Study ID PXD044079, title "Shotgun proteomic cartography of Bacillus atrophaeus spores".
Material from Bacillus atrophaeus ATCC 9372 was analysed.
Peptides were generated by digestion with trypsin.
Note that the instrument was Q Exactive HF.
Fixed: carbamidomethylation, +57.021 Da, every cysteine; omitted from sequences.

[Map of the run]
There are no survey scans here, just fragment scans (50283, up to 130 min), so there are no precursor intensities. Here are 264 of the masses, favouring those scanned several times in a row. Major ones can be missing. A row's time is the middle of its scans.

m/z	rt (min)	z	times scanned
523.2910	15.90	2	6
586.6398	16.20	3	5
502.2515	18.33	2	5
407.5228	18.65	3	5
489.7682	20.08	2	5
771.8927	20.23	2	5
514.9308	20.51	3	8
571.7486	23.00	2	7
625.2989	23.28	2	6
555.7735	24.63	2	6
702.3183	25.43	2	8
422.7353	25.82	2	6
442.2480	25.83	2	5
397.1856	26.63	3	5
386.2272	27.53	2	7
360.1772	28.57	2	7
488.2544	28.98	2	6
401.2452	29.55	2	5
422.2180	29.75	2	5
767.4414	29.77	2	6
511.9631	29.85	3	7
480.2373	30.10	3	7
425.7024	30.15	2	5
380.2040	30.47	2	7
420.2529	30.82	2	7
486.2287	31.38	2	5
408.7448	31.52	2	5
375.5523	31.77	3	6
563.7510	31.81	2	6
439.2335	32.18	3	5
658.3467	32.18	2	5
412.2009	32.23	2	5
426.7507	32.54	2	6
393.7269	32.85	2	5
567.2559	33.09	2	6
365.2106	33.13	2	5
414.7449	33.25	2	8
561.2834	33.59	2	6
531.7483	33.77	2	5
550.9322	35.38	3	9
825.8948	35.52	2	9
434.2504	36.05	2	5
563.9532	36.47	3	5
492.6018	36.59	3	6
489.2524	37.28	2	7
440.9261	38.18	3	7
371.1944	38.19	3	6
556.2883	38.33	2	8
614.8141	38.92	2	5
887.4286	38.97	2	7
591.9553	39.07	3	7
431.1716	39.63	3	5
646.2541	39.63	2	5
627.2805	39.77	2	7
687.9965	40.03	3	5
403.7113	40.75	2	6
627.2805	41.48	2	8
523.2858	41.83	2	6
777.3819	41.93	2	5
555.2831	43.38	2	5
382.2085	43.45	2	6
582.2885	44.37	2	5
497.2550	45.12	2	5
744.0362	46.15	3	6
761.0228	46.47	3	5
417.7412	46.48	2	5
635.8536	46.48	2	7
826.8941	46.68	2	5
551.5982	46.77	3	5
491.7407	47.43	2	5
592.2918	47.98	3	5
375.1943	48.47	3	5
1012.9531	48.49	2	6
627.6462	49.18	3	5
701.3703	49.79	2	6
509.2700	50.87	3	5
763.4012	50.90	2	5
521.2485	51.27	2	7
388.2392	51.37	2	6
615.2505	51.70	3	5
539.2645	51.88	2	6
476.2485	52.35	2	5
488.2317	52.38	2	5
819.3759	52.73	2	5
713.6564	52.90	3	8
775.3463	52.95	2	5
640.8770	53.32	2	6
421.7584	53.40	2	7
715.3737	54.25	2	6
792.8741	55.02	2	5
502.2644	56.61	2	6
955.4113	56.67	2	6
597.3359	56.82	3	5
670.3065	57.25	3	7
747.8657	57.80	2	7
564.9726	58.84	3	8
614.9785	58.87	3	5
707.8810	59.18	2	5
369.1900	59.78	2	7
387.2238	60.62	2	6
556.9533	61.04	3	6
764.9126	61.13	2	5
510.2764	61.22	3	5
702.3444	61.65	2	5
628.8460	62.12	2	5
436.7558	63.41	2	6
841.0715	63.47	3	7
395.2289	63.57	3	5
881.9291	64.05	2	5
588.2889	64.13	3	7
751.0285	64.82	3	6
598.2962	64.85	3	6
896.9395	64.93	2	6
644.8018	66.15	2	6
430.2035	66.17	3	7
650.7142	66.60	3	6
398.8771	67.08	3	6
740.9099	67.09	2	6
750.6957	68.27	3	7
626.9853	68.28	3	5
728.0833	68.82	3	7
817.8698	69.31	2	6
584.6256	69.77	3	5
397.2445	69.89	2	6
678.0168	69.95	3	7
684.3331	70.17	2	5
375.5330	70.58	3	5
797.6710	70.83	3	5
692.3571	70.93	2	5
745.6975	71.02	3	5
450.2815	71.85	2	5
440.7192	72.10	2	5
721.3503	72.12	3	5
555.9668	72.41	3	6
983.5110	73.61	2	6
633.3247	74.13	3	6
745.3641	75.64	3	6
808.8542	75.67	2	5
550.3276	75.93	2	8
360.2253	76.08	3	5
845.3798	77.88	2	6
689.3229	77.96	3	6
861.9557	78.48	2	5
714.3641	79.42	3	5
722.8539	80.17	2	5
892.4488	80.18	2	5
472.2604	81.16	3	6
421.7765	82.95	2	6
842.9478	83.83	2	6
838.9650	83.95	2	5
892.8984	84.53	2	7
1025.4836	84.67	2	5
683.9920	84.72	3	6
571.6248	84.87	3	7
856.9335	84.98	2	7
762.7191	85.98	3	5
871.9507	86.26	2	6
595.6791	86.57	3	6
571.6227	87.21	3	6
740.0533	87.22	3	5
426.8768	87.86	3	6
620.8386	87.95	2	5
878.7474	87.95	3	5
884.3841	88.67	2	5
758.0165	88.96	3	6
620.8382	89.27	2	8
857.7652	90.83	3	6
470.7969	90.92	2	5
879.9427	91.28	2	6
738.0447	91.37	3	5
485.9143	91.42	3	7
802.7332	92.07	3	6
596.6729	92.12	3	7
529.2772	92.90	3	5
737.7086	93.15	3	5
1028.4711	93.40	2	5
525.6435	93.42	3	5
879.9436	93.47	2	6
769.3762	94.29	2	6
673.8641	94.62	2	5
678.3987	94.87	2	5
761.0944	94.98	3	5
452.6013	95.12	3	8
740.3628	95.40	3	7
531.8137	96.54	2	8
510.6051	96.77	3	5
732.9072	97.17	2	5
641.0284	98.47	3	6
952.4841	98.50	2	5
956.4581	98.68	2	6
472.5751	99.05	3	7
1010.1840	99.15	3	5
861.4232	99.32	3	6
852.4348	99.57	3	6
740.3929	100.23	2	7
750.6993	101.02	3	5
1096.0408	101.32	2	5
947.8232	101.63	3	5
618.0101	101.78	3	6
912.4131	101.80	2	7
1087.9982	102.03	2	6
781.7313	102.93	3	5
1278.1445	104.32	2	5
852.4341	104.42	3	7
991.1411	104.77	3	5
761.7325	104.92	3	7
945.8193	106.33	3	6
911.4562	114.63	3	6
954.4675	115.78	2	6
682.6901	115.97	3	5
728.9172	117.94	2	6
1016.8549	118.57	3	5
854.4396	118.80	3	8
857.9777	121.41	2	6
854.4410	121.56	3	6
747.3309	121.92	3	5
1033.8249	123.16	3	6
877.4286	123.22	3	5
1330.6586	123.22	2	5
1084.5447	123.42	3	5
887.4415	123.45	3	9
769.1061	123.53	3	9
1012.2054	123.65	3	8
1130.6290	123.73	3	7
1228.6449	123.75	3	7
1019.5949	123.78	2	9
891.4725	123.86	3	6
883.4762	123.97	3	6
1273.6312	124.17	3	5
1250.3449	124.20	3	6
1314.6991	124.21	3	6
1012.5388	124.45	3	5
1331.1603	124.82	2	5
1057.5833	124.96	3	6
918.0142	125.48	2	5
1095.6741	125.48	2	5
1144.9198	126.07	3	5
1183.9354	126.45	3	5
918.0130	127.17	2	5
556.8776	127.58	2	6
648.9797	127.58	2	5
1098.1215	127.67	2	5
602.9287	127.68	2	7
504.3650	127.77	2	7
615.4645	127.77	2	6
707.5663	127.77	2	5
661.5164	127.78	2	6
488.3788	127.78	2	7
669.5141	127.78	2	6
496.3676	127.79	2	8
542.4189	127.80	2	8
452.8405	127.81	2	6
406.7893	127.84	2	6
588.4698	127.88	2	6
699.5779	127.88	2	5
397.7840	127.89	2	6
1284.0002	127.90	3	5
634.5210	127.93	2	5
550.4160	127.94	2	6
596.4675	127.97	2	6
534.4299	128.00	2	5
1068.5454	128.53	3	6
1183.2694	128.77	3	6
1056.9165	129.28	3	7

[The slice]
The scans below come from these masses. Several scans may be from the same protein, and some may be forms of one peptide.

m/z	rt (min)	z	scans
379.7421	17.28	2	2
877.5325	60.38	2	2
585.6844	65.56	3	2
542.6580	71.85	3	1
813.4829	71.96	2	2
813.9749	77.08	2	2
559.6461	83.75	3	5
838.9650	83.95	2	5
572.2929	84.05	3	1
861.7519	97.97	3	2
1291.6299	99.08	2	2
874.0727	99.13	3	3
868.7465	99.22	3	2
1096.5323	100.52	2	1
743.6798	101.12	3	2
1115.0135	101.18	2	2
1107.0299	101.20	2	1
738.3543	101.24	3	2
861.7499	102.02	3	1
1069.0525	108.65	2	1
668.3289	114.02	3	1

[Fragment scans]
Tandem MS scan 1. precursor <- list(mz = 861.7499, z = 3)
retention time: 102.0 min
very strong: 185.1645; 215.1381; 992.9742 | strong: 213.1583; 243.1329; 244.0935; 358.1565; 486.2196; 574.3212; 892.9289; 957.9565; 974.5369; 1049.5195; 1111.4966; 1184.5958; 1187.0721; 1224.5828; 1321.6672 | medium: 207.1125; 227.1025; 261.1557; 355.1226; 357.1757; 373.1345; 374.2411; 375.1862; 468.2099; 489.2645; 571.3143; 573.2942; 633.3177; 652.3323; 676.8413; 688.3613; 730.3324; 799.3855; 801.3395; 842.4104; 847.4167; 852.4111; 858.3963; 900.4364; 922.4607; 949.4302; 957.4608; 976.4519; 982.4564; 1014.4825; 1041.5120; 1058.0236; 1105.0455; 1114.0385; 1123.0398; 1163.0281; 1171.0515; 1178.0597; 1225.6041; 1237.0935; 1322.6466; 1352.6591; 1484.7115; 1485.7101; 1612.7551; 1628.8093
Rank 1: IEDQLAETAQYHGINTFYN(deam)LNK
Reliability: secure, 98%
Runners-up: none
Peak labels: 261.16 is y2 | 374.24 is y3 | 489.26 is y4 | 652.33 is y5 | 1014.48 is y8 | 1184.60 is y10 | 1321.67 is y11 | 1484.71 is y12 | 1612.76 is y13 | 957.46 is y16^2+ | 992.97 is y17^2+ | 1049.52 is y18^2+ | 1171.05 is y20^2+ | 243.13 is b2 | 358.16 is b3 | 486.22 is b4 | 799.39 is b7 | 900.44 is b8 | 842.41 is b15^2+ | 892.93 is b16^2+ | 1105.05 is y19-NH3^2+ | 468.21 is b4-H2O | 957.96 is b17-NH3^2+ | 215.14 is a2 | 244.09 is int(DQ) | 355.12 is int(EDQ-H2O) | 357.18 is int(DQL) | 373.13 is int(EDQ) | 1485.71 is y12 13C

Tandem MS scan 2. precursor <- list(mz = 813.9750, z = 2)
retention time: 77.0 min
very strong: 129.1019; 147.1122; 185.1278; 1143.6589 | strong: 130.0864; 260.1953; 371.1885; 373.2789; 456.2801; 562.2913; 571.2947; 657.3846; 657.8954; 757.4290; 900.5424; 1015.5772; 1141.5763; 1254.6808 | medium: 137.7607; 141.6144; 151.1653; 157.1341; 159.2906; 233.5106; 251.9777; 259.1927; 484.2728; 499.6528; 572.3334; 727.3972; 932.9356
Rank 1: LAEGIKN(deam)GVGNSILIK
Reliability: secure, 99%
Runners-up: none
Peak labels: 147.11 is y1 | 260.20 is y2 | 373.28 is y3 | 900.54 is y9 | 1015.58 is y10 | 1143.66 is y11 | 572.33 is y11^2+ | 657.38 is y13^2+ | 757.43 is y15^2+ | 185.13 is b2 | 371.19 is b4 | 484.27 is b5 | 727.40 is b7 | 1141.58 is b12 | 571.29 is b12^2+ | 1254.68 is b13 | 129.10 is y1-H2O | 130.09 is y1-NH3 | 562.29 is b12-H2O^2+ | 157.13 is a2 | 456.28 is a5

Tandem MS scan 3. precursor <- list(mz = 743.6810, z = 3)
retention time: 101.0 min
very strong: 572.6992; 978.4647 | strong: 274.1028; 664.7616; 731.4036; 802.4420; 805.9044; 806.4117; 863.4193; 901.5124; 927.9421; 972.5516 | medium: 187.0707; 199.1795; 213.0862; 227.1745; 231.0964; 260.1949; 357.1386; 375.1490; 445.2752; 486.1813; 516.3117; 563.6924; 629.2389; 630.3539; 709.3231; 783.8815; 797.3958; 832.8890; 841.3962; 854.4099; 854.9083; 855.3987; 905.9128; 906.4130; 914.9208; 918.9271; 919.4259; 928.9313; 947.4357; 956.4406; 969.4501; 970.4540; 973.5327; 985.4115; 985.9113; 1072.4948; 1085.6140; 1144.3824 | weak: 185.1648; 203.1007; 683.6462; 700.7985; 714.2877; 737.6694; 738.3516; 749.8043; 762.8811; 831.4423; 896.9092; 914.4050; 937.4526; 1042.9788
Rank 1: SGETEDSTIADIAVATNAGQIK + a potassium ion in place of a proton (+37.956 Da) (site open)
Reliability: probable, 90%
Runners-up: none
Peak labels: 260.19 is y2 | 445.28 is y4 | 516.31 is y5 | 630.35 is y6 | 731.40 is y7 | 802.44 is y8 | 901.51 is y9 | 972.55 is y10 | 1085.61 is y11 | 805.90 is y16^2+ | 863.42 is y17^2+ | 927.94 is y18^2+ | 978.46 is y19^2+ | 1042.98 is y20^2+ | 274.10 is b3 | 375.15 is b4 | 1144.38 is b11 | 797.40 is y16-NH3^2+ | 854.41 is y17-H2O^2+ | 854.91 is y17-NH3^2+ | 918.93 is y18-H2O^2+ | 919.43 is y18-NH3^2+ | 969.45 is y19-H2O^2+ | 357.14 is b4-H2O | 486.18 is b5-H2O | 737.67 is precursor-H2O^3+ | 187.07 is int(GE) | 203.10 is int(ET-CO) | 213.09 is int(ET-H2O) | 231.10 is int(ET) | 806.41 is y16^2+ 13C

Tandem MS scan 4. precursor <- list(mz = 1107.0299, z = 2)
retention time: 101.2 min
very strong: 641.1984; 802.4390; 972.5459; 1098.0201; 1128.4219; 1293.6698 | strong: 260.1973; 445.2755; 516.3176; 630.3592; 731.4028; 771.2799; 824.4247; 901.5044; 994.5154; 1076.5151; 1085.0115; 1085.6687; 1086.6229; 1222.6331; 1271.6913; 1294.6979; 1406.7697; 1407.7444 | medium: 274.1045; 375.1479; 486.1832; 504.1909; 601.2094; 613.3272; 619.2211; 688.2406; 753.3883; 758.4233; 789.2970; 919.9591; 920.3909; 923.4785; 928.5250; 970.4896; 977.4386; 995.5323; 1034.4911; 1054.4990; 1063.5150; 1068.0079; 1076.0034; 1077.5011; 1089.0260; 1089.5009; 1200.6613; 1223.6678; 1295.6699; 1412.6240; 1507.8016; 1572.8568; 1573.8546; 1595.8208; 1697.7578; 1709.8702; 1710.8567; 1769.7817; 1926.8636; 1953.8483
Compared with scan 3, this peptide measures about 15.98 Da lighter. The peaks in common include that scan's y2, y4, y5, y6, y7, y8, y9 and y10. Shifted by that mass, divided by the ion's charge: that scan's b11 to 1128.42, y18^2+ to 919.96, y19^2+ to 970.49.
Rank 1: SGETEDSTIADIAVATNAGQIK, carrying a sodium ion in place of a proton (+21.982 Da) at an undetermined site
Reliability: probable, 90%
Runners-up: none
Peak labels: 260.20 is y2 | 445.28 is y4 | 516.32 is y5 | 630.36 is y6 | 731.40 is y7 | 802.44 is y8 | 901.50 is y9 | 972.55 is y10 | 1222.63 is y12 | 1293.67 is y13 | 1406.77 is y14 | 1507.80 is y15 | 1709.87 is y17 | 919.96 is y18^2+ | 970.49 is y19^2+ | 1063.52 is y21^2+ | 274.10 is b3 | 375.15 is b4 | 504.19 is b5 | 619.22 is b6 | 920.39 is b9 | 1128.42 is b11 | 1697.76 is b17 | 1953.85 is b20 | 613.33 is y6-NH3 | 1054.50 is y21-H2O^2+ | 486.18 is b5-H2O | 601.21 is b6-H2O | 688.24 is b7-H2O | 789.30 is b8-H2O | 1098.02 is precursor-H2O^2+

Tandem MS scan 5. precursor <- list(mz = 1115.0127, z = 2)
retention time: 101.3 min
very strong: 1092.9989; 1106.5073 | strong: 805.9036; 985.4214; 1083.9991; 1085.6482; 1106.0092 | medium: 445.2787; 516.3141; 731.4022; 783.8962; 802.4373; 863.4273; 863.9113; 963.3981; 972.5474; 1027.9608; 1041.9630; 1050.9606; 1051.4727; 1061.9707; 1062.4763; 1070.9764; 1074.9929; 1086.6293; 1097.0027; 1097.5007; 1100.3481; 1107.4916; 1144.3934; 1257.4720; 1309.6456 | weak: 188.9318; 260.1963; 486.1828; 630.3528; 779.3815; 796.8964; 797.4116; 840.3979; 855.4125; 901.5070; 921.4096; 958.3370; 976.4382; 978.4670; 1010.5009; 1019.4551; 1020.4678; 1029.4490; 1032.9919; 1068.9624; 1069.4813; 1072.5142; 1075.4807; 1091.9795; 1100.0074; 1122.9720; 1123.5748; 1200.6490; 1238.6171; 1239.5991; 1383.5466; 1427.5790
The same neutral mass as scan 3, at another charge and at about the same time. A modification may sit on another residue here, which would move the fragments between the two sites. Shared peaks include scan 3's y6, y7, y8, y9, y10, y16^2+, y17^2+ and y19^2+.
Rank 1: SGETEDSTIADIAVATNAGQIK + a calcium ion in place of two protons (+37.947 Da) (site open)
Reliability: probable, 90%
Runners-up: none
Peak labels: 260.20 is y2 | 445.28 is y4 | 516.31 is y5 | 630.35 is y6 | 731.40 is y7 | 802.44 is y8 | 901.51 is y9 | 972.55 is y10 | 1085.65 is y11 | 1238.62 is y12 | 1309.65 is y13 | 805.90 is y16^2+ | 863.43 is y17^2+ | 978.47 is y19^2+ | 1144.39 is b11 | 1257.47 is b12 | 1427.58 is b14 | 796.90 is y16-H2O^2+ | 1062.48 is y21-H2O^2+ | 486.18 is b5-H2O | 1106.01 is precursor-H2O^2+ | 1106.51 is precursor-NH3^2+

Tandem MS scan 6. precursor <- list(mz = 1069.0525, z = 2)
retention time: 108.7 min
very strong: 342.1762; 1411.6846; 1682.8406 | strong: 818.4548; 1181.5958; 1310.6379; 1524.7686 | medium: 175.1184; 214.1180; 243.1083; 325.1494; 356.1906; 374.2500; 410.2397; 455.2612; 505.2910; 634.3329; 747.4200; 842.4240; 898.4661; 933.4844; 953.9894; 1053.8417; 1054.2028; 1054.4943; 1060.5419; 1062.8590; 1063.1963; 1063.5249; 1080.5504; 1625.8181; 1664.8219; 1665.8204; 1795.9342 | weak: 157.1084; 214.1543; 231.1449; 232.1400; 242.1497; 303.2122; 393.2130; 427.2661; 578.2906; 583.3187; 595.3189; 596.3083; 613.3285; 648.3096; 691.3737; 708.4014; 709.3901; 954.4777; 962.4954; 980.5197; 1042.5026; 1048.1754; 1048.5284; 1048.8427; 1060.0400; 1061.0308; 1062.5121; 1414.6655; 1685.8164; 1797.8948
Rank 1: VNQIGTLTETFDAIEMAKR
Reliability: secure, 99%
Runners-up: none
Peak labels: 175.12 is y1 | 303.21 is y2 | 374.25 is y3 | 505.29 is y4 | 634.33 is y5 | 747.42 is y6 | 818.45 is y7 | 933.48 is y8 | 1080.55 is y9 | 1181.60 is y10 | 1310.64 is y11 | 1411.68 is y12 | 1524.77 is y13 | 1625.82 is y14 | 1682.84 is y15 | 1795.93 is y16 | 898.47 is y16^2+ | 962.50 is y17^2+ | 214.12 is b2 | 342.18 is b3 | 455.26 is b4 | 613.33 is b6 | 157.11 is y1-H2O | 1063.52 is y9-NH3 | 1664.82 is y15-H2O | 1665.82 is y15-NH3 | 953.99 is y17-NH3^2+ | 325.15 is b3-NH3 | 595.32 is b6-H2O | 596.31 is b6-NH3 | 708.40 is b7-H2O | 709.39 is b7-NH3 | 427.27 is a4 | 1060.04 is precursor-H2O^2+ | 1060.54 is precursor-NH3^2+ | 214.15 is int(QI-CO) | 242.15 is int(QI) | 243.11 is int(NQ) | 356.19 is int(NQI)

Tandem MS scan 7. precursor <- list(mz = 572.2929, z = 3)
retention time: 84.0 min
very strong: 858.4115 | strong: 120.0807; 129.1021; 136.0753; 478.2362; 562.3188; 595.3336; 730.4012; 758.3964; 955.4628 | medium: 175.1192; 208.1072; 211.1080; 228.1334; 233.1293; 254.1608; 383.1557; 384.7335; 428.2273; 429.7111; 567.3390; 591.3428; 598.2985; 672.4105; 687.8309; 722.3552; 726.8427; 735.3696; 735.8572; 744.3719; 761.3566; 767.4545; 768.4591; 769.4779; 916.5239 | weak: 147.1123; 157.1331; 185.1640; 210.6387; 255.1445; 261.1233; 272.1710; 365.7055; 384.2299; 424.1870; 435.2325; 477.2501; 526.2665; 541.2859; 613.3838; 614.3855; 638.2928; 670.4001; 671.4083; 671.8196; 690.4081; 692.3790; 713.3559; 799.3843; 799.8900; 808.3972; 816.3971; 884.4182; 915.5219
Rank 1: VQLVGDDLFVTNTKK + a calcium ion in place of two protons (+37.947 Da) (site open)
Reliability: probable, 90%
Runners-up: none
Peak labels: 147.11 is y1 | 591.34 is y5 | 690.41 is y6 | 638.29 is y11^2+ | 687.83 is y12^2+ | 744.37 is y13^2+ | 808.40 is y14^2+ | 228.13 is b2 | 129.10 is y1-H2O | 735.37 is y13-H2O^2+ | 735.86 is y13-NH3^2+ | 799.89 is y14-NH3^2+ | 211.11 is b2-NH3 | 120.08 is imm. F

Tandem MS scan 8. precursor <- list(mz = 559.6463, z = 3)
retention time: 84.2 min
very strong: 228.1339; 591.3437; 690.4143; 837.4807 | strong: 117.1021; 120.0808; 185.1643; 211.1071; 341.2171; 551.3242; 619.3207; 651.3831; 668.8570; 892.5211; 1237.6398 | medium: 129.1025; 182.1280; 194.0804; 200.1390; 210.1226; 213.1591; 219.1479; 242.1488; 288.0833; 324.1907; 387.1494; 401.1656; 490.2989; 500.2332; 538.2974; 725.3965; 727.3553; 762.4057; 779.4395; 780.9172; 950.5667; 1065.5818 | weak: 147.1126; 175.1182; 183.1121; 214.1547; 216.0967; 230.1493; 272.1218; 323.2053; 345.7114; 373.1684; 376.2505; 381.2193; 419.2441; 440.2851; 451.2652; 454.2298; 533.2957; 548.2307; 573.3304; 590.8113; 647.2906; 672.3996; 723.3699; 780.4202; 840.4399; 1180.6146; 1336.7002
Relative to scan 7, the neutral mass is about 37.94 Da lighter. Shared peaks include that scan's b2, y1, y5 and y6. Moved by the same mass, divided by the ion's charge: that scan's y11^2+ to 619.32, y12^2+ to 668.86, y13^2+ to 725.40.
Rank 1: VQLVGDDLFVTNTKK
Reliability: secure, 99%
Runners-up: none
Peak labels: 147.11 is y1 | 376.25 is y3 | 490.30 is y4 | 591.34 is y5 | 690.41 is y6 | 345.71 is y6^2+ | 837.48 is y7 | 419.24 is y7^2+ | 950.57 is y8 | 1065.58 is y9 | 533.30 is y9^2+ | 1180.61 is y10 | 590.81 is y10^2+ | 1237.64 is y11 | 619.32 is y11^2+ | 1336.70 is y12 | 668.86 is y12^2+ | 725.40 is y13^2+ | 228.13 is b2 | 341.22 is b3 | 440.29 is b4 | 727.36 is b7 | 840.44 is b8 | 129.10 is y1-H2O | 573.33 is y5-H2O | 672.40 is y6-H2O | 780.42 is y14-H2O^2+ | 780.92 is y14-NH3^2+ | 210.12 is b2-H2O | 211.11 is b2-NH3 | 323.21 is b3-H2O | 324.19 is b3-NH3 | 200.14 is a2 | 185.16 is int(LV-CO) | 213.16 is int(LV) | 214.15 is int(QL-CO) | 216.10 is int(TN) | 230.15 is int(TK) | 242.15 is int(QL) | 272.12 is int(VGD) | 288.08 is int(GDD) | 387.15 is int(VGDD) | 401.17 is int(GDDL) | 120.08 is imm. F

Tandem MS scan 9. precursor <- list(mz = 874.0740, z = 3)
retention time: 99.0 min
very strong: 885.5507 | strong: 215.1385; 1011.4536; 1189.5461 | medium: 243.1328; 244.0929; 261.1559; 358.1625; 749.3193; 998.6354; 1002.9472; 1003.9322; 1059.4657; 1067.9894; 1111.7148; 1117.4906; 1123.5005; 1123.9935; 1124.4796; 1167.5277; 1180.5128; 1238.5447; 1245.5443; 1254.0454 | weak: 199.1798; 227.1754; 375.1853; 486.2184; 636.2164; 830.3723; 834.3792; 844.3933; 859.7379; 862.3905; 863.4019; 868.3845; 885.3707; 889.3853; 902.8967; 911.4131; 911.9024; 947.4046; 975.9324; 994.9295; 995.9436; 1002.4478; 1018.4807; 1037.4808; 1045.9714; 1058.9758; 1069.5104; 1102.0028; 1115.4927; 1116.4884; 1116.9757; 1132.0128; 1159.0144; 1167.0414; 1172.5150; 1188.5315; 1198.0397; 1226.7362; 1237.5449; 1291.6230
Rank 1: IEDQLAETAQYHGINTFYNLNK and a potassium ion in place of a proton (+37.956 Da), position not fixed by the fragments
Reliability: uncertain, 40%
Runners-up: anything else - uncertain, 60%
Peak labels: 261.16 is y2 | 975.93 is y16^2+ | 1011.45 is y17^2+ | 1067.99 is y18^2+ | 1132.01 is y19^2+ | 1189.55 is y20^2+ | 1254.05 is y21^2+ | 243.13 is b2 | 358.16 is b3 | 486.22 is b4 | 911.90 is b16^2+ | 1123.99 is b19^2+ | 1180.51 is b20^2+ | 1237.54 is b21^2+ | 1002.45 is y17-H2O^2+ | 1002.95 is y17-NH3^2+ | 1058.98 is y18-H2O^2+ | 1059.47 is y18-NH3^2+ | 1123.50 is y19-NH3^2+ | 1245.54 is y21-NH3^2+ | 902.90 is b16-H2O^2+ | 1115.49 is b19-NH3^2+ | 215.14 is a2 | 868.38 is precursor-NH3^3+ | 244.09 is int(DQ)

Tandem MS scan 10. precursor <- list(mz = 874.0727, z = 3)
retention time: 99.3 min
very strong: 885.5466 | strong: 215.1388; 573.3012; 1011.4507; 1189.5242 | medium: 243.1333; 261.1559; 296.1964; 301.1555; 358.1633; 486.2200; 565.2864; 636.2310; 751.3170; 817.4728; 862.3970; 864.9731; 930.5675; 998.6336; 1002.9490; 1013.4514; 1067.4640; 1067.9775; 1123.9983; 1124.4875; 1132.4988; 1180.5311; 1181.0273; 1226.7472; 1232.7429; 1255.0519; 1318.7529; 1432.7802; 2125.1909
Rank 1: IEDQLAETAQYHGINTFYNLNK with a calcium ion in place of two protons (+37.947 Da); the site is not settled
Reliability: uncertain, 40%
Runners-up: anything else - uncertain, 60%
Peak labels: 261.16 is y2 | 1011.45 is y17^2+ | 1067.98 is y18^2+ | 1189.52 is y20^2+ | 243.13 is b2 | 358.16 is b3 | 486.22 is b4 | 1124.00 is b19^2+ | 1180.53 is b20^2+ | 1002.95 is y17-NH3^2+ | 1181.03 is y20-NH3^2+ | 215.14 is a2

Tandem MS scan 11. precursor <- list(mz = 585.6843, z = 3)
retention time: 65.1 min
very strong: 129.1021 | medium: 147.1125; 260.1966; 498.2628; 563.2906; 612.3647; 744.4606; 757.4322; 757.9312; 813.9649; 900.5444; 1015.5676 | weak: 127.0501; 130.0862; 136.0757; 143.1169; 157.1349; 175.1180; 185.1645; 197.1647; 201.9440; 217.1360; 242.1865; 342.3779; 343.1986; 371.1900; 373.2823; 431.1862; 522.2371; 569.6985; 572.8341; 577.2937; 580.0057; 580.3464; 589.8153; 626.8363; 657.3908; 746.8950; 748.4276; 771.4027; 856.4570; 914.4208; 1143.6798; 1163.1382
Compared with scan 2, this peptide measures about 128.10 Da heavier. Recurring here: that scan's y1, y2, y3, y9, y10, y11, y13^2+ and y15^2+. Shifted by that mass: that scan's b5 to 612.36 (b6 here).
Rank 1: KLAEGIKN(deam)GVGNSILIK
Reliability: secure, 99%
Runners-up: none
Peak labels: 147.11 is y1 | 260.20 is y2 | 373.28 is y3 | 744.46 is y7 | 900.54 is y9 | 1015.57 is y10 | 1143.68 is y11 | 657.39 is y13^2+ | 757.43 is y15^2+ | 813.96 is y16^2+ | 242.19 is b2 | 612.36 is b6 | 748.43 is b15^2+ | 129.10 is y1-H2O | 130.09 is y1-NH3 | 626.84 is b13-NH3^2+ | 580.01 is precursor-NH3^3+ | 371.19 is int(LAEG) | 757.93 is y15^2+ 13C

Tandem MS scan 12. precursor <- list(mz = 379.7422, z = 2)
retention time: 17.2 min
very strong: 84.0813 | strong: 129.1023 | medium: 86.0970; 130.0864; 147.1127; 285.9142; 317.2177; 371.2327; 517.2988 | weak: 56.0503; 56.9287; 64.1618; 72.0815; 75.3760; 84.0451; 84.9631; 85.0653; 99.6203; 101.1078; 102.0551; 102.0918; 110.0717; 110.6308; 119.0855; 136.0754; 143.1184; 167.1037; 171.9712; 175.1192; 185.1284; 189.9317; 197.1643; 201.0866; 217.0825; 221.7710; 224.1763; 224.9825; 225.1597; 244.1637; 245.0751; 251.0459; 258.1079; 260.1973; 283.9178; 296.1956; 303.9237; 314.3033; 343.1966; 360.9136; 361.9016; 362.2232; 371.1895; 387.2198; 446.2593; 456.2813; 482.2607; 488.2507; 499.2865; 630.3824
Rank 1: KLAEGIK
Reliability: secure, 99%
Runners-up: none
Peak labels: 147.11 is y1 | 260.20 is y2 | 317.22 is y3 | 446.26 is y4 | 517.30 is y5 | 630.38 is y6 | 499.29 is b5 | 129.10 is y1-H2O | 130.09 is y1-NH3 | 224.18 is b2-H2O | 225.16 is b2-NH3 | 296.20 is b3-NH3 | 482.26 is b5-NH3 | 101.11 is a1 | 371.23 is precursor-NH3^2+ | 258.11 is int(AEG) | 371.19 is int(LAEG) | 84.05 is imm. E-H2O | 84.08 is imm. K-NH3 | 86.10 is imm. L/I | 102.06 is imm. E

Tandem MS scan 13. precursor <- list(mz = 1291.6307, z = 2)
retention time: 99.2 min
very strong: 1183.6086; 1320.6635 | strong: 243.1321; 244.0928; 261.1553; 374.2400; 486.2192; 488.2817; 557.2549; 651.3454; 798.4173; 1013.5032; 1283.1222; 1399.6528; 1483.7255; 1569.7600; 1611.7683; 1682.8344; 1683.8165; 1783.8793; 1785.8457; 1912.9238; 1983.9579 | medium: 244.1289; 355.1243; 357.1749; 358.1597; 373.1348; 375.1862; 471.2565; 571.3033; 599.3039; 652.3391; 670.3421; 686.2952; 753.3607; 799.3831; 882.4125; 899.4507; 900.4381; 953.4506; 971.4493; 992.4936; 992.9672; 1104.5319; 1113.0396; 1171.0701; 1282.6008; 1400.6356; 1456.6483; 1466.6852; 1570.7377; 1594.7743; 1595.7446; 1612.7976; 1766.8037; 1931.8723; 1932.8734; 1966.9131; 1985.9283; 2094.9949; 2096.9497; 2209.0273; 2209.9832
Relative to scan 1, the neutral mass is about 0.98 Da lighter. The peaks in common include scan 1's b2, b3, b4, b7, b8, y2 and y3. Shifted by that mass: scan 1's y4 to 488.28, y5 to 651.35, y8 to 1013.50, y10 to 1183.61, y11 to 1320.66.
Rank 1: IEDQLAETAQYHGINTFYNLNK
Reliability: secure, 99%
Runners-up: none
Peak labels: 261.16 is y2 | 374.24 is y3 | 488.28 is y4 | 651.35 is y5 | 798.42 is y6 | 899.45 is y7 | 1013.50 is y8 | 1183.61 is y10 | 1320.66 is y11 | 1483.73 is y12 | 1611.77 is y13 | 1682.83 is y14 | 1783.88 is y15 | 1912.92 is y16 | 1983.96 is y17 | 992.49 is y17^2+ | 1113.04 is y19^2+ | 243.13 is b2 | 358.16 is b3 | 486.22 is b4 | 599.30 is b5 | 670.34 is b6 | 799.38 is b7 | 900.44 is b8 | 971.45 is b9 | 1399.65 is b12 | 1456.65 is b13 | 1569.76 is b14 | 1683.82 is b15 | 2094.99 is b18 | 2209.03 is b19 | 244.13 is y2-NH3 | 471.26 is y4-NH3 | 1466.69 is y12-NH3 | 1594.77 is y13-NH3 | 1966.91 is y17-NH3 | 1104.53 is y19-NH3^2+ | 652.34 is b6-H2O | 882.41 is b8-H2O | 953.45 is b9-H2O | 1766.80 is b16-H2O | 1282.60 is precursor-H2O^2+ | 1283.12 is precursor-NH3^2+ | 244.09 is int(DQ) | 355.12 is int(EDQ-H2O) | 357.17 is int(DQL) | 373.13 is int(EDQ)

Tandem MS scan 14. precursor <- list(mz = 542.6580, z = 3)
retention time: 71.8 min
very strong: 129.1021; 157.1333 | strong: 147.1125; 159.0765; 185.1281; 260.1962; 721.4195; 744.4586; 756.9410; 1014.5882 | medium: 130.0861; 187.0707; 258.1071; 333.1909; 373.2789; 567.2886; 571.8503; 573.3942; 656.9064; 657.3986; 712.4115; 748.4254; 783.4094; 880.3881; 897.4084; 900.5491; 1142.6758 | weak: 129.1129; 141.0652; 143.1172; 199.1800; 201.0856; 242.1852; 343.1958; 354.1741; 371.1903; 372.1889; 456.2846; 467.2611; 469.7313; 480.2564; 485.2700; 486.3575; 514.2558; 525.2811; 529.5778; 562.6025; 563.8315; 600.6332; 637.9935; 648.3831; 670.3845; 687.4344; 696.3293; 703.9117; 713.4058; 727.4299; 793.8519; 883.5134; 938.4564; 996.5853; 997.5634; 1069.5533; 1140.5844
Relative to scan 2, this peptide measures about 0.98 Da lighter. Shared peaks include scan 2's b2, b4, y1, y2, y3 and y9. Shifted by that mass, divided by the ion's charge: that scan's b12 to 1140.58, y10 to 1014.59, y11 to 1142.68, y11^2+ to 571.85, y13^2+ to 656.91.
Rank 1: LAEGIKNGVGNSILIK
Reliability: secure, 99%
Runners-up: none
Peak labels: 147.11 is y1 | 260.20 is y2 | 373.28 is y3 | 486.36 is y4 | 573.39 is y5 | 687.43 is y6 | 744.46 is y7 | 900.55 is y9 | 1014.59 is y10 | 1142.68 is y11 | 571.85 is y11^2+ | 656.91 is y13^2+ | 721.42 is y14^2+ | 756.94 is y15^2+ | 185.13 is b2 | 371.19 is b4 | 1140.58 is b12 | 129.10 is y1-H2O | 130.09 is y1-NH3 | 242.19 is y2-H2O | 727.43 is y7-NH3 | 883.51 is y9-NH3 | 996.59 is y10-H2O | 997.56 is y10-NH3 | 648.38 is y13-NH3^2+ | 712.41 is y14-H2O^2+ | 748.43 is y15-NH3^2+ | 157.13 is a2 | 343.20 is a4 | 159.08 is int(EG-CO) | 187.07 is int(EG) | 201.09 is int(AE) | 258.11 is int(AEG) | 372.19 is int(GNSI)

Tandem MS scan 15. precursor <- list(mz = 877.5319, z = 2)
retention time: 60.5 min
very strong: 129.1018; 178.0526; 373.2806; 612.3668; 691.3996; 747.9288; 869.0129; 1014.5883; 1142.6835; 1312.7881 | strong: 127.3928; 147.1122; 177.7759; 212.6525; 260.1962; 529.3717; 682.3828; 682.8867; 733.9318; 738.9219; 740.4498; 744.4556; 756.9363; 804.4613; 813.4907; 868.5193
Against scan 11, the neutral mass is about 0.98 Da lighter. The peaks in common include that scan's b6, y1, y2, y3 and y7. Shifted by that mass, divided by the ion's charge: that scan's b15^2+ to 747.93, y10 to 1014.59, y11 to 1142.68, y15^2+ to 756.94, y16^2+ to 813.49.
Rank 1: KLAEGIKNGVGNSILIK
Reliability: secure, 99%
Runners-up: none
Peak labels: 147.11 is y1 | 260.20 is y2 | 373.28 is y3 | 744.46 is y7 | 1014.59 is y10 | 1142.68 is y11 | 1312.79 is y13 | 756.94 is y15^2+ | 813.49 is y16^2+ | 612.37 is b6 | 740.45 is b7 | 691.40 is b14^2+ | 747.93 is b15^2+ | 804.46 is b16^2+ | 129.10 is y1-H2O | 682.38 is b14-H2O^2+ | 682.89 is b14-NH3^2+ | 738.92 is b15-H2O^2+ | 868.52 is precursor-H2O^2+ | 869.01 is precursor-NH3^2+

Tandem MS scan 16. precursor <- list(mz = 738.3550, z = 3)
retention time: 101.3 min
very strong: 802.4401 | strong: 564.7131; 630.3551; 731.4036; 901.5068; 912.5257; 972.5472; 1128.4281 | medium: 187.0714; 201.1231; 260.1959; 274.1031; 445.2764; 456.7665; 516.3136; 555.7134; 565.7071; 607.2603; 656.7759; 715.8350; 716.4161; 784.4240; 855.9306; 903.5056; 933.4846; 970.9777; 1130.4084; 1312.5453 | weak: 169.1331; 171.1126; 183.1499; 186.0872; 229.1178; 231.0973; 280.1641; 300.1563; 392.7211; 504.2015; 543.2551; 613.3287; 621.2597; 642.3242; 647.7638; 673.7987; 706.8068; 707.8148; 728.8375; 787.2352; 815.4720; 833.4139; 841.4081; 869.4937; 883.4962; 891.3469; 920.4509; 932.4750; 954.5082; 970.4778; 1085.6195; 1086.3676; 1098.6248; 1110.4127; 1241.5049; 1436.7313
Same neutral mass as scan 4, in a different charge state and at about the same time. Shared peaks include scan 4's y4, y5, y6, y7, y8, y9, y10 and y19^2+.
Rank 1: SGETEDSTIADIAVATNAGQIK and a sodium ion in place of a proton (+21.982 Da), position not fixed by the fragments
Reliability: probable, 90%
Runners-up: none
Peak labels: 260.20 is y2 | 445.28 is y4 | 516.31 is y5 | 630.36 is y6 | 731.40 is y7 | 802.44 is y8 | 901.51 is y9 | 972.55 is y10 | 1085.62 is y11 | 970.48 is y19^2+ | 274.10 is b3 | 1128.43 is b11 | 1241.50 is b12 | 1312.55 is b13 | 613.33 is y6-NH3 | 784.42 is y8-H2O | 392.72 is y8-H2O^2+ | 883.50 is y9-H2O | 1110.41 is b11-H2O | 171.11 is int(AV) | 186.09 is int(NA) | 187.07 is int(GE) | 231.10 is int(ET) | 970.98 is y19^2+ 13C

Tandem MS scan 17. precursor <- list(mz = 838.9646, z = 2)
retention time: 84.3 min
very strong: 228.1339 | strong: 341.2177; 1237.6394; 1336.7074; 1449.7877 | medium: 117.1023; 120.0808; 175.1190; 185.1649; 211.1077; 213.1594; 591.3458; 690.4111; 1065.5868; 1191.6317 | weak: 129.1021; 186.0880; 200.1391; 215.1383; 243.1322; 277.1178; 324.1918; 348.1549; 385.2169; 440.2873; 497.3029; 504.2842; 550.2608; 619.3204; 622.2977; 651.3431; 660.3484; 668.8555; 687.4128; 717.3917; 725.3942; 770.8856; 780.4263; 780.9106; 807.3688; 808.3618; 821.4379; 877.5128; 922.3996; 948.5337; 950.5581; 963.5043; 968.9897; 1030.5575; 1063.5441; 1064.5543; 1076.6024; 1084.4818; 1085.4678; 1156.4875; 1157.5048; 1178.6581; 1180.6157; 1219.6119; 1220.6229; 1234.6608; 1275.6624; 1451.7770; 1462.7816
Same neutral mass as scan 8, at another charge and at about the same time. Shared peaks include that scan's y8, y9, y10, y11, y11^2+, y12, y12^2+ and y13^2+.
Rank 1: VQLVGDDLFVTNTKK
Reliability: secure, 99%
Runners-up: none
Peak labels: 591.35 is y5 | 690.41 is y6 | 950.56 is y8 | 1065.59 is y9 | 1180.62 is y10 | 1237.64 is y11 | 619.32 is y11^2+ | 1336.71 is y12 | 668.86 is y12^2+ | 1449.79 is y13 | 725.39 is y13^2+ | 228.13 is b2 | 341.22 is b3 | 440.29 is b4 | 497.30 is b5 | 129.10 is y1-H2O | 1219.61 is y11-H2O | 1220.62 is y11-NH3 | 660.35 is y12-NH3^2+ | 780.43 is y14-H2O^2+ | 780.91 is y14-NH3^2+ | 211.11 is b2-NH3 | 324.19 is b3-NH3 | 200.14 is a2 | 185.16 is int(LV-CO) | 213.16 is int(LV) | 120.08 is imm. F
Probable second peptide in the scan: MNNKDQALIFELSR [z=2] - 175.12 is y1 | 651.34 is y5 | 877.51 is y7 | 1076.60 is y9 | 1191.63 is y10

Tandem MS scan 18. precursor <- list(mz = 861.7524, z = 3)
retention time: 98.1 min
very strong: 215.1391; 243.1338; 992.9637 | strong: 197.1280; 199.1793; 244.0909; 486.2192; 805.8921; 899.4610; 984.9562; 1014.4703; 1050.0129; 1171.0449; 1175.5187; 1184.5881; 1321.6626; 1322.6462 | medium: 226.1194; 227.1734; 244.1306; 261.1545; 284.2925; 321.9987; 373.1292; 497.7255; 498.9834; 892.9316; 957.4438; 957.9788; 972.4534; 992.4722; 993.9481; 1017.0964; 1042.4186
The same precursor as scan 1, but 4 min earlier. A modification may sit on another residue here, which would move the fragments between the two sites. The peaks in common include that scan's b4, y2, y8, y10, y11, y16^2+, y17^2+ and y20^2+.
Rank 1: IEDQLAETAQYHGIN(deam)TFYNLNK
Reliability: probable, 90%
Runners-up: none
Peak labels: 261.15 is y2 | 899.46 is y7 | 1014.47 is y8 | 1184.59 is y10 | 1321.66 is y11 | 892.93 is y15^2+ | 957.44 is y16^2+ | 992.96 is y17^2+ | 1171.04 is y20^2+ | 243.13 is b2 | 486.22 is b4 | 244.13 is y2-NH3 | 215.14 is a2 | 244.09 is int(DQ)

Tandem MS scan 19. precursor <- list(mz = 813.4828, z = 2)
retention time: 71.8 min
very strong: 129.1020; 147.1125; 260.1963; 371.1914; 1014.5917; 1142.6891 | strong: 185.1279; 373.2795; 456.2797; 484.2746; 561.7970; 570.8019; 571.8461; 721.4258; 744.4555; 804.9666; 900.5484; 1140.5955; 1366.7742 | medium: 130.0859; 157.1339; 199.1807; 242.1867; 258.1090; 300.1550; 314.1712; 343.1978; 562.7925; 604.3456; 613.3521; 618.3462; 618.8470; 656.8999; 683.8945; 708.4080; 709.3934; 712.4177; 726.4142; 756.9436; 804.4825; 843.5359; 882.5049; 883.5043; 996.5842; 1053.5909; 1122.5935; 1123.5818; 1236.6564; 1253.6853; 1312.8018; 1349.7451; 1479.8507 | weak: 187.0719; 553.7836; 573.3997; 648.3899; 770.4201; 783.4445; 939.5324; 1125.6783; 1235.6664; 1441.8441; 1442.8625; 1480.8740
Same neutral mass as scan 14, in a different charge state and at about the same time. Shared peaks include that scan's y7, y9, y10, y11, y11^2+, y13^2+, y14^2+ and y15^2+.
Rank 1: LAEGIKNGVGNSILIK
Reliability: secure, 99%
Runners-up: none
Peak labels: 147.11 is y1 | 260.20 is y2 | 373.28 is y3 | 573.40 is y5 | 744.46 is y7 | 843.54 is y8 | 900.55 is y9 | 1014.59 is y10 | 1142.69 is y11 | 571.85 is y11^2+ | 1312.80 is y13 | 656.90 is y13^2+ | 1441.84 is y14 | 721.43 is y14^2+ | 756.94 is y15^2+ | 185.13 is b2 | 314.17 is b3 | 371.19 is b4 | 484.27 is b5 | 726.41 is b7 | 783.44 is b8 | 882.50 is b9 | 939.53 is b10 | 1140.60 is b12 | 570.80 is b12^2+ | 1253.69 is b13 | 1366.77 is b14 | 683.89 is b14^2+ | 1479.85 is b15 | 129.10 is y1-H2O | 130.09 is y1-NH3 | 242.19 is y2-H2O | 996.58 is y10-H2O | 1125.68 is y11-NH3 | 648.39 is y13-NH3^2+ | 712.42 is y14-H2O^2+ | 708.41 is b7-H2O | 709.39 is b7-NH3 | 1122.59 is b12-H2O | 1123.58 is b12-NH3 | 561.80 is b12-H2O^2+ | 1235.67 is b13-H2O | 1236.66 is b13-NH3 | 618.35 is b13-H2O^2+ | 1349.75 is b14-NH3 | 157.13 is a2 | 343.20 is a4 | 456.28 is a5 | 804.48 is precursor-H2O^2+ | 804.97 is precursor-NH3^2+ | 187.07 is int(EG) | 258.11 is int(AEG) | 300.16 is int(EGI) | 618.85 is b13-H2O^2+ 13C

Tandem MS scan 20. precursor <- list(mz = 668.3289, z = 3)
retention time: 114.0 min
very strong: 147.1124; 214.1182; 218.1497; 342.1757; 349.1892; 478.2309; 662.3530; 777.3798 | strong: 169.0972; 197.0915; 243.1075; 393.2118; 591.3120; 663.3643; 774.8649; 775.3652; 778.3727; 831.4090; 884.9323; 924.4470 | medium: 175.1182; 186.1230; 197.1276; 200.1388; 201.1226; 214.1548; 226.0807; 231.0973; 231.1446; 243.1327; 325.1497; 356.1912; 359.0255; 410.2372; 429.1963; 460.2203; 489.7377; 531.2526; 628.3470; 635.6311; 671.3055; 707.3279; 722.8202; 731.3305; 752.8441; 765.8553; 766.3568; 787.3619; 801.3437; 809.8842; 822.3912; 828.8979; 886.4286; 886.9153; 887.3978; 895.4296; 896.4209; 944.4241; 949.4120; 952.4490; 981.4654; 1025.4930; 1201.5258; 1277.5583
Compared with scan 6, this peptide measures about 134.13 Da lighter. Recurring here: scan 6's b2 and b3. Moved by the same mass, divided by the ion's charge: scan 6's y12 to 1277.56 (y11 here), y16^2+ to 831.41 (y15^2+ here), y17^2+ to 895.43 (y16^2+ here).
Rank 1: VNQIGTLTETFDAIEMAK and a sodium ion in place of a proton (+21.982 Da), position not fixed by the fragments
Reliability: probable, 90%
Runners-up: none
Peak labels: 147.11 is y1 | 218.15 is y2 | 349.19 is y3 | 478.23 is y4 | 591.31 is y5 | 662.35 is y6 | 777.38 is y7 | 924.45 is y8 | 1025.49 is y9 | 1277.56 is y11 | 774.86 is y14^2+ | 831.41 is y15^2+ | 895.43 is y16^2+ | 952.45 is y17^2+ | 214.12 is b2 | 342.18 is b3 | 200.14 is y2-H2O | 201.12 is y2-NH3 | 460.22 is y4-H2O | 765.86 is y14-H2O^2+ | 766.36 is y14-NH3^2+ | 822.39 is y15-H2O^2+ | 886.43 is y16-H2O^2+ | 886.92 is y16-NH3^2+ | 197.09 is b2-NH3 | 325.15 is b3-NH3 | 186.12 is a2 | 243.11 is int(NQ) | 243.13 is int(IE) | 356.19 is int(NQI) | 429.20 is int(DAIE) | 775.37 is y14^2+ 13C

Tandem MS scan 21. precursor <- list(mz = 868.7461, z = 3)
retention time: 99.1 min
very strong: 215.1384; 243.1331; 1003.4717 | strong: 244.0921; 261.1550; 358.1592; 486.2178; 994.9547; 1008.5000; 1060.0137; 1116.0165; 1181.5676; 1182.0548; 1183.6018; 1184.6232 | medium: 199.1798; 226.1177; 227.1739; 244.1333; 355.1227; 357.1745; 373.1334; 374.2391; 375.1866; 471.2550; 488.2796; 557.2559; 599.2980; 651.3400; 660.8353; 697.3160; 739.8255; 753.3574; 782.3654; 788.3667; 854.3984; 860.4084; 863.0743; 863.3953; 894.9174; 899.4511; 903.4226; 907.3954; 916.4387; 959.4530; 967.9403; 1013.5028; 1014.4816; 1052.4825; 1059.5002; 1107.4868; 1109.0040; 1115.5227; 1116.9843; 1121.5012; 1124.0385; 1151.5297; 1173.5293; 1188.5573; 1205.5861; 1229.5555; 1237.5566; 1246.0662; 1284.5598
Compared with scan 13, this peptide measures about 21.97 Da heavier. Shared peaks include that scan's b5, y2, y3, y4, y5, y7, y8 and y10. Moved by the same mass, divided by the ion's charge: scan 13's y17^2+ to 1003.47, y19^2+ to 1124.04.
Rank 1: IEDQLAETAQYHGINTFYNLNK with a sodium ion in place of a proton (+21.982 Da) (unlocalised)
Reliability: probable, 90%
Runners-up: none
Peak labels: 261.16 is y2 | 374.24 is y3 | 488.28 is y4 | 651.34 is y5 | 899.45 is y7 | 1013.50 is y8 | 1183.60 is y10 | 660.84 is y11^2+ | 967.94 is y16^2+ | 1003.47 is y17^2+ | 1060.01 is y18^2+ | 1124.04 is y19^2+ | 1181.57 is y20^2+ | 1246.07 is y21^2+ | 243.13 is b2 | 358.16 is b3 | 486.22 is b4 | 599.30 is b5 | 1121.50 is b10 | 1284.56 is b11 | 739.83 is b13^2+ | 1116.02 is b19^2+ | 1229.56 is b21^2+ | 244.13 is y2-NH3 | 471.26 is y4-NH3 | 959.45 is y16-NH3^2+ | 994.95 is y17-NH3^2+ | 1115.52 is y19-NH3^2+ | 1237.56 is y21-NH3^2+ | 894.92 is b16-H2O^2+ | 1107.49 is b19-NH3^2+ | 215.14 is a2 | 863.07 is precursor-NH3^3+ | 244.09 is int(DQ) | 355.12 is int(EDQ-H2O) | 357.17 is int(DQL) | 373.13 is int(EDQ)

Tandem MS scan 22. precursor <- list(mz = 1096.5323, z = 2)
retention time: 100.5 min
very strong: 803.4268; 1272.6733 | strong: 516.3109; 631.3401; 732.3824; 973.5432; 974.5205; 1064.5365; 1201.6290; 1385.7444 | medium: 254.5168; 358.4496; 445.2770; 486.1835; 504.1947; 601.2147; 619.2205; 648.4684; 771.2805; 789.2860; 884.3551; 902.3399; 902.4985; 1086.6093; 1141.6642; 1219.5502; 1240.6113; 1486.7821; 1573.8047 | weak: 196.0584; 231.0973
Relative to scan 4, the neutral mass is about 21.00 Da lighter. Shared peaks include that scan's b5, b6, y4 and y5. Moved by the same mass: scan 4's y12 to 1201.63, y13 to 1272.67, y14 to 1385.74, y15 to 1486.78.
Rank 1: SGETEDSTIADIAVATN(deam)AGQIK
Reliability: secure, 99%
Runners-up: none
Peak labels: 445.28 is y4 | 516.31 is y5 | 631.34 is y6 | 732.38 is y7 | 803.43 is y8 | 902.50 is y9 | 973.54 is y10 | 1086.61 is y11 | 1201.63 is y12 | 1272.67 is y13 | 1385.74 is y14 | 1486.78 is y15 | 504.19 is b5 | 619.22 is b6 | 1219.55 is b12 | 486.18 is b5-H2O | 601.21 is b6-H2O | 789.29 is b8-H2O | 231.10 is int(ET)

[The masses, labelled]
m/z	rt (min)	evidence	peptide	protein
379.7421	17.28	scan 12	KLAEGIK	eno
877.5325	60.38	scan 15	KLAEGIKNGVGNSILIK	eno
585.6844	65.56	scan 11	KLAEGIKN(deam)GVGNSILIK	eno
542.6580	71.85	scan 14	LAEGIKNGVGNSILIK	eno
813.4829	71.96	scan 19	LAEGIKNGVGNSILIK	eno
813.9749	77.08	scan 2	LAEGIKN(deam)GVGNSILIK	eno
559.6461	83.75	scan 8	VQLVGDDLFVTNTKK	eno
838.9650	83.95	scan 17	VQLVGDDLFVTNTKK	eno
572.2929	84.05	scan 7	VQLVGDDLFVTNTKK plus a calcium ion in place of two protons (+37.947 Da), site not determined	eno
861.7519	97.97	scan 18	IEDQLAETAQYHGIN(deam)TFYNLNK	eno
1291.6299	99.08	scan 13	IEDQLAETAQYHGINTFYNLNK	eno
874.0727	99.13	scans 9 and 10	IEDQLAETAQYHGINTFYNLNK and a potassium ion in place of a proton (+37.956 Da), position not fixed by the fragments (only a guess)	eno, if the peptide is right
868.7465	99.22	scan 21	IEDQLAETAQYHGINTFYNLNK and a sodium ion in place of a proton (+21.982 Da), position not fixed by the fragments	eno
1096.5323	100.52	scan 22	SGETEDSTIADIAVATN(deam)AGQIK	eno
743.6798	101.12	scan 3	SGETEDSTIADIAVATNAGQIK with a potassium ion in place of a proton (+37.956 Da) (unlocalised)	eno
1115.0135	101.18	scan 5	SGETEDSTIADIAVATNAGQIK plus a calcium ion in place of two protons (+37.947 Da), site not determined	eno
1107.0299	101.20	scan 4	SGETEDSTIADIAVATNAGQIK and a sodium ion in place of a proton (+21.982 Da), position not fixed by the fragments	eno
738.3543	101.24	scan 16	SGETEDSTIADIAVATNAGQIK plus a sodium ion in place of a proton (+21.982 Da), site not determined	eno
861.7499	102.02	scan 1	IEDQLAETAQYHGINTFYN(deam)LNK	eno
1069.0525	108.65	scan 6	VNQIGTLTETFDAIEMAKR	eno
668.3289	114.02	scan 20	VNQIGTLTETFDAIEMAK plus a sodium ion in place of a proton (+21.982 Da), site not determined	eno

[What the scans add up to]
- Scans 1, 2, 3, 4, 5, 6, 7, 8, 11, 12, 13, 14, 15, 16, 17, 18, 19, 20, 21 and 22: 8 peptides of Enolase (eno, A0ABN3ZFQ3). These scans cover residues 309-358, 369-390 and 409-430 of its 430 residues. Scans 9 and 10 may belong here too.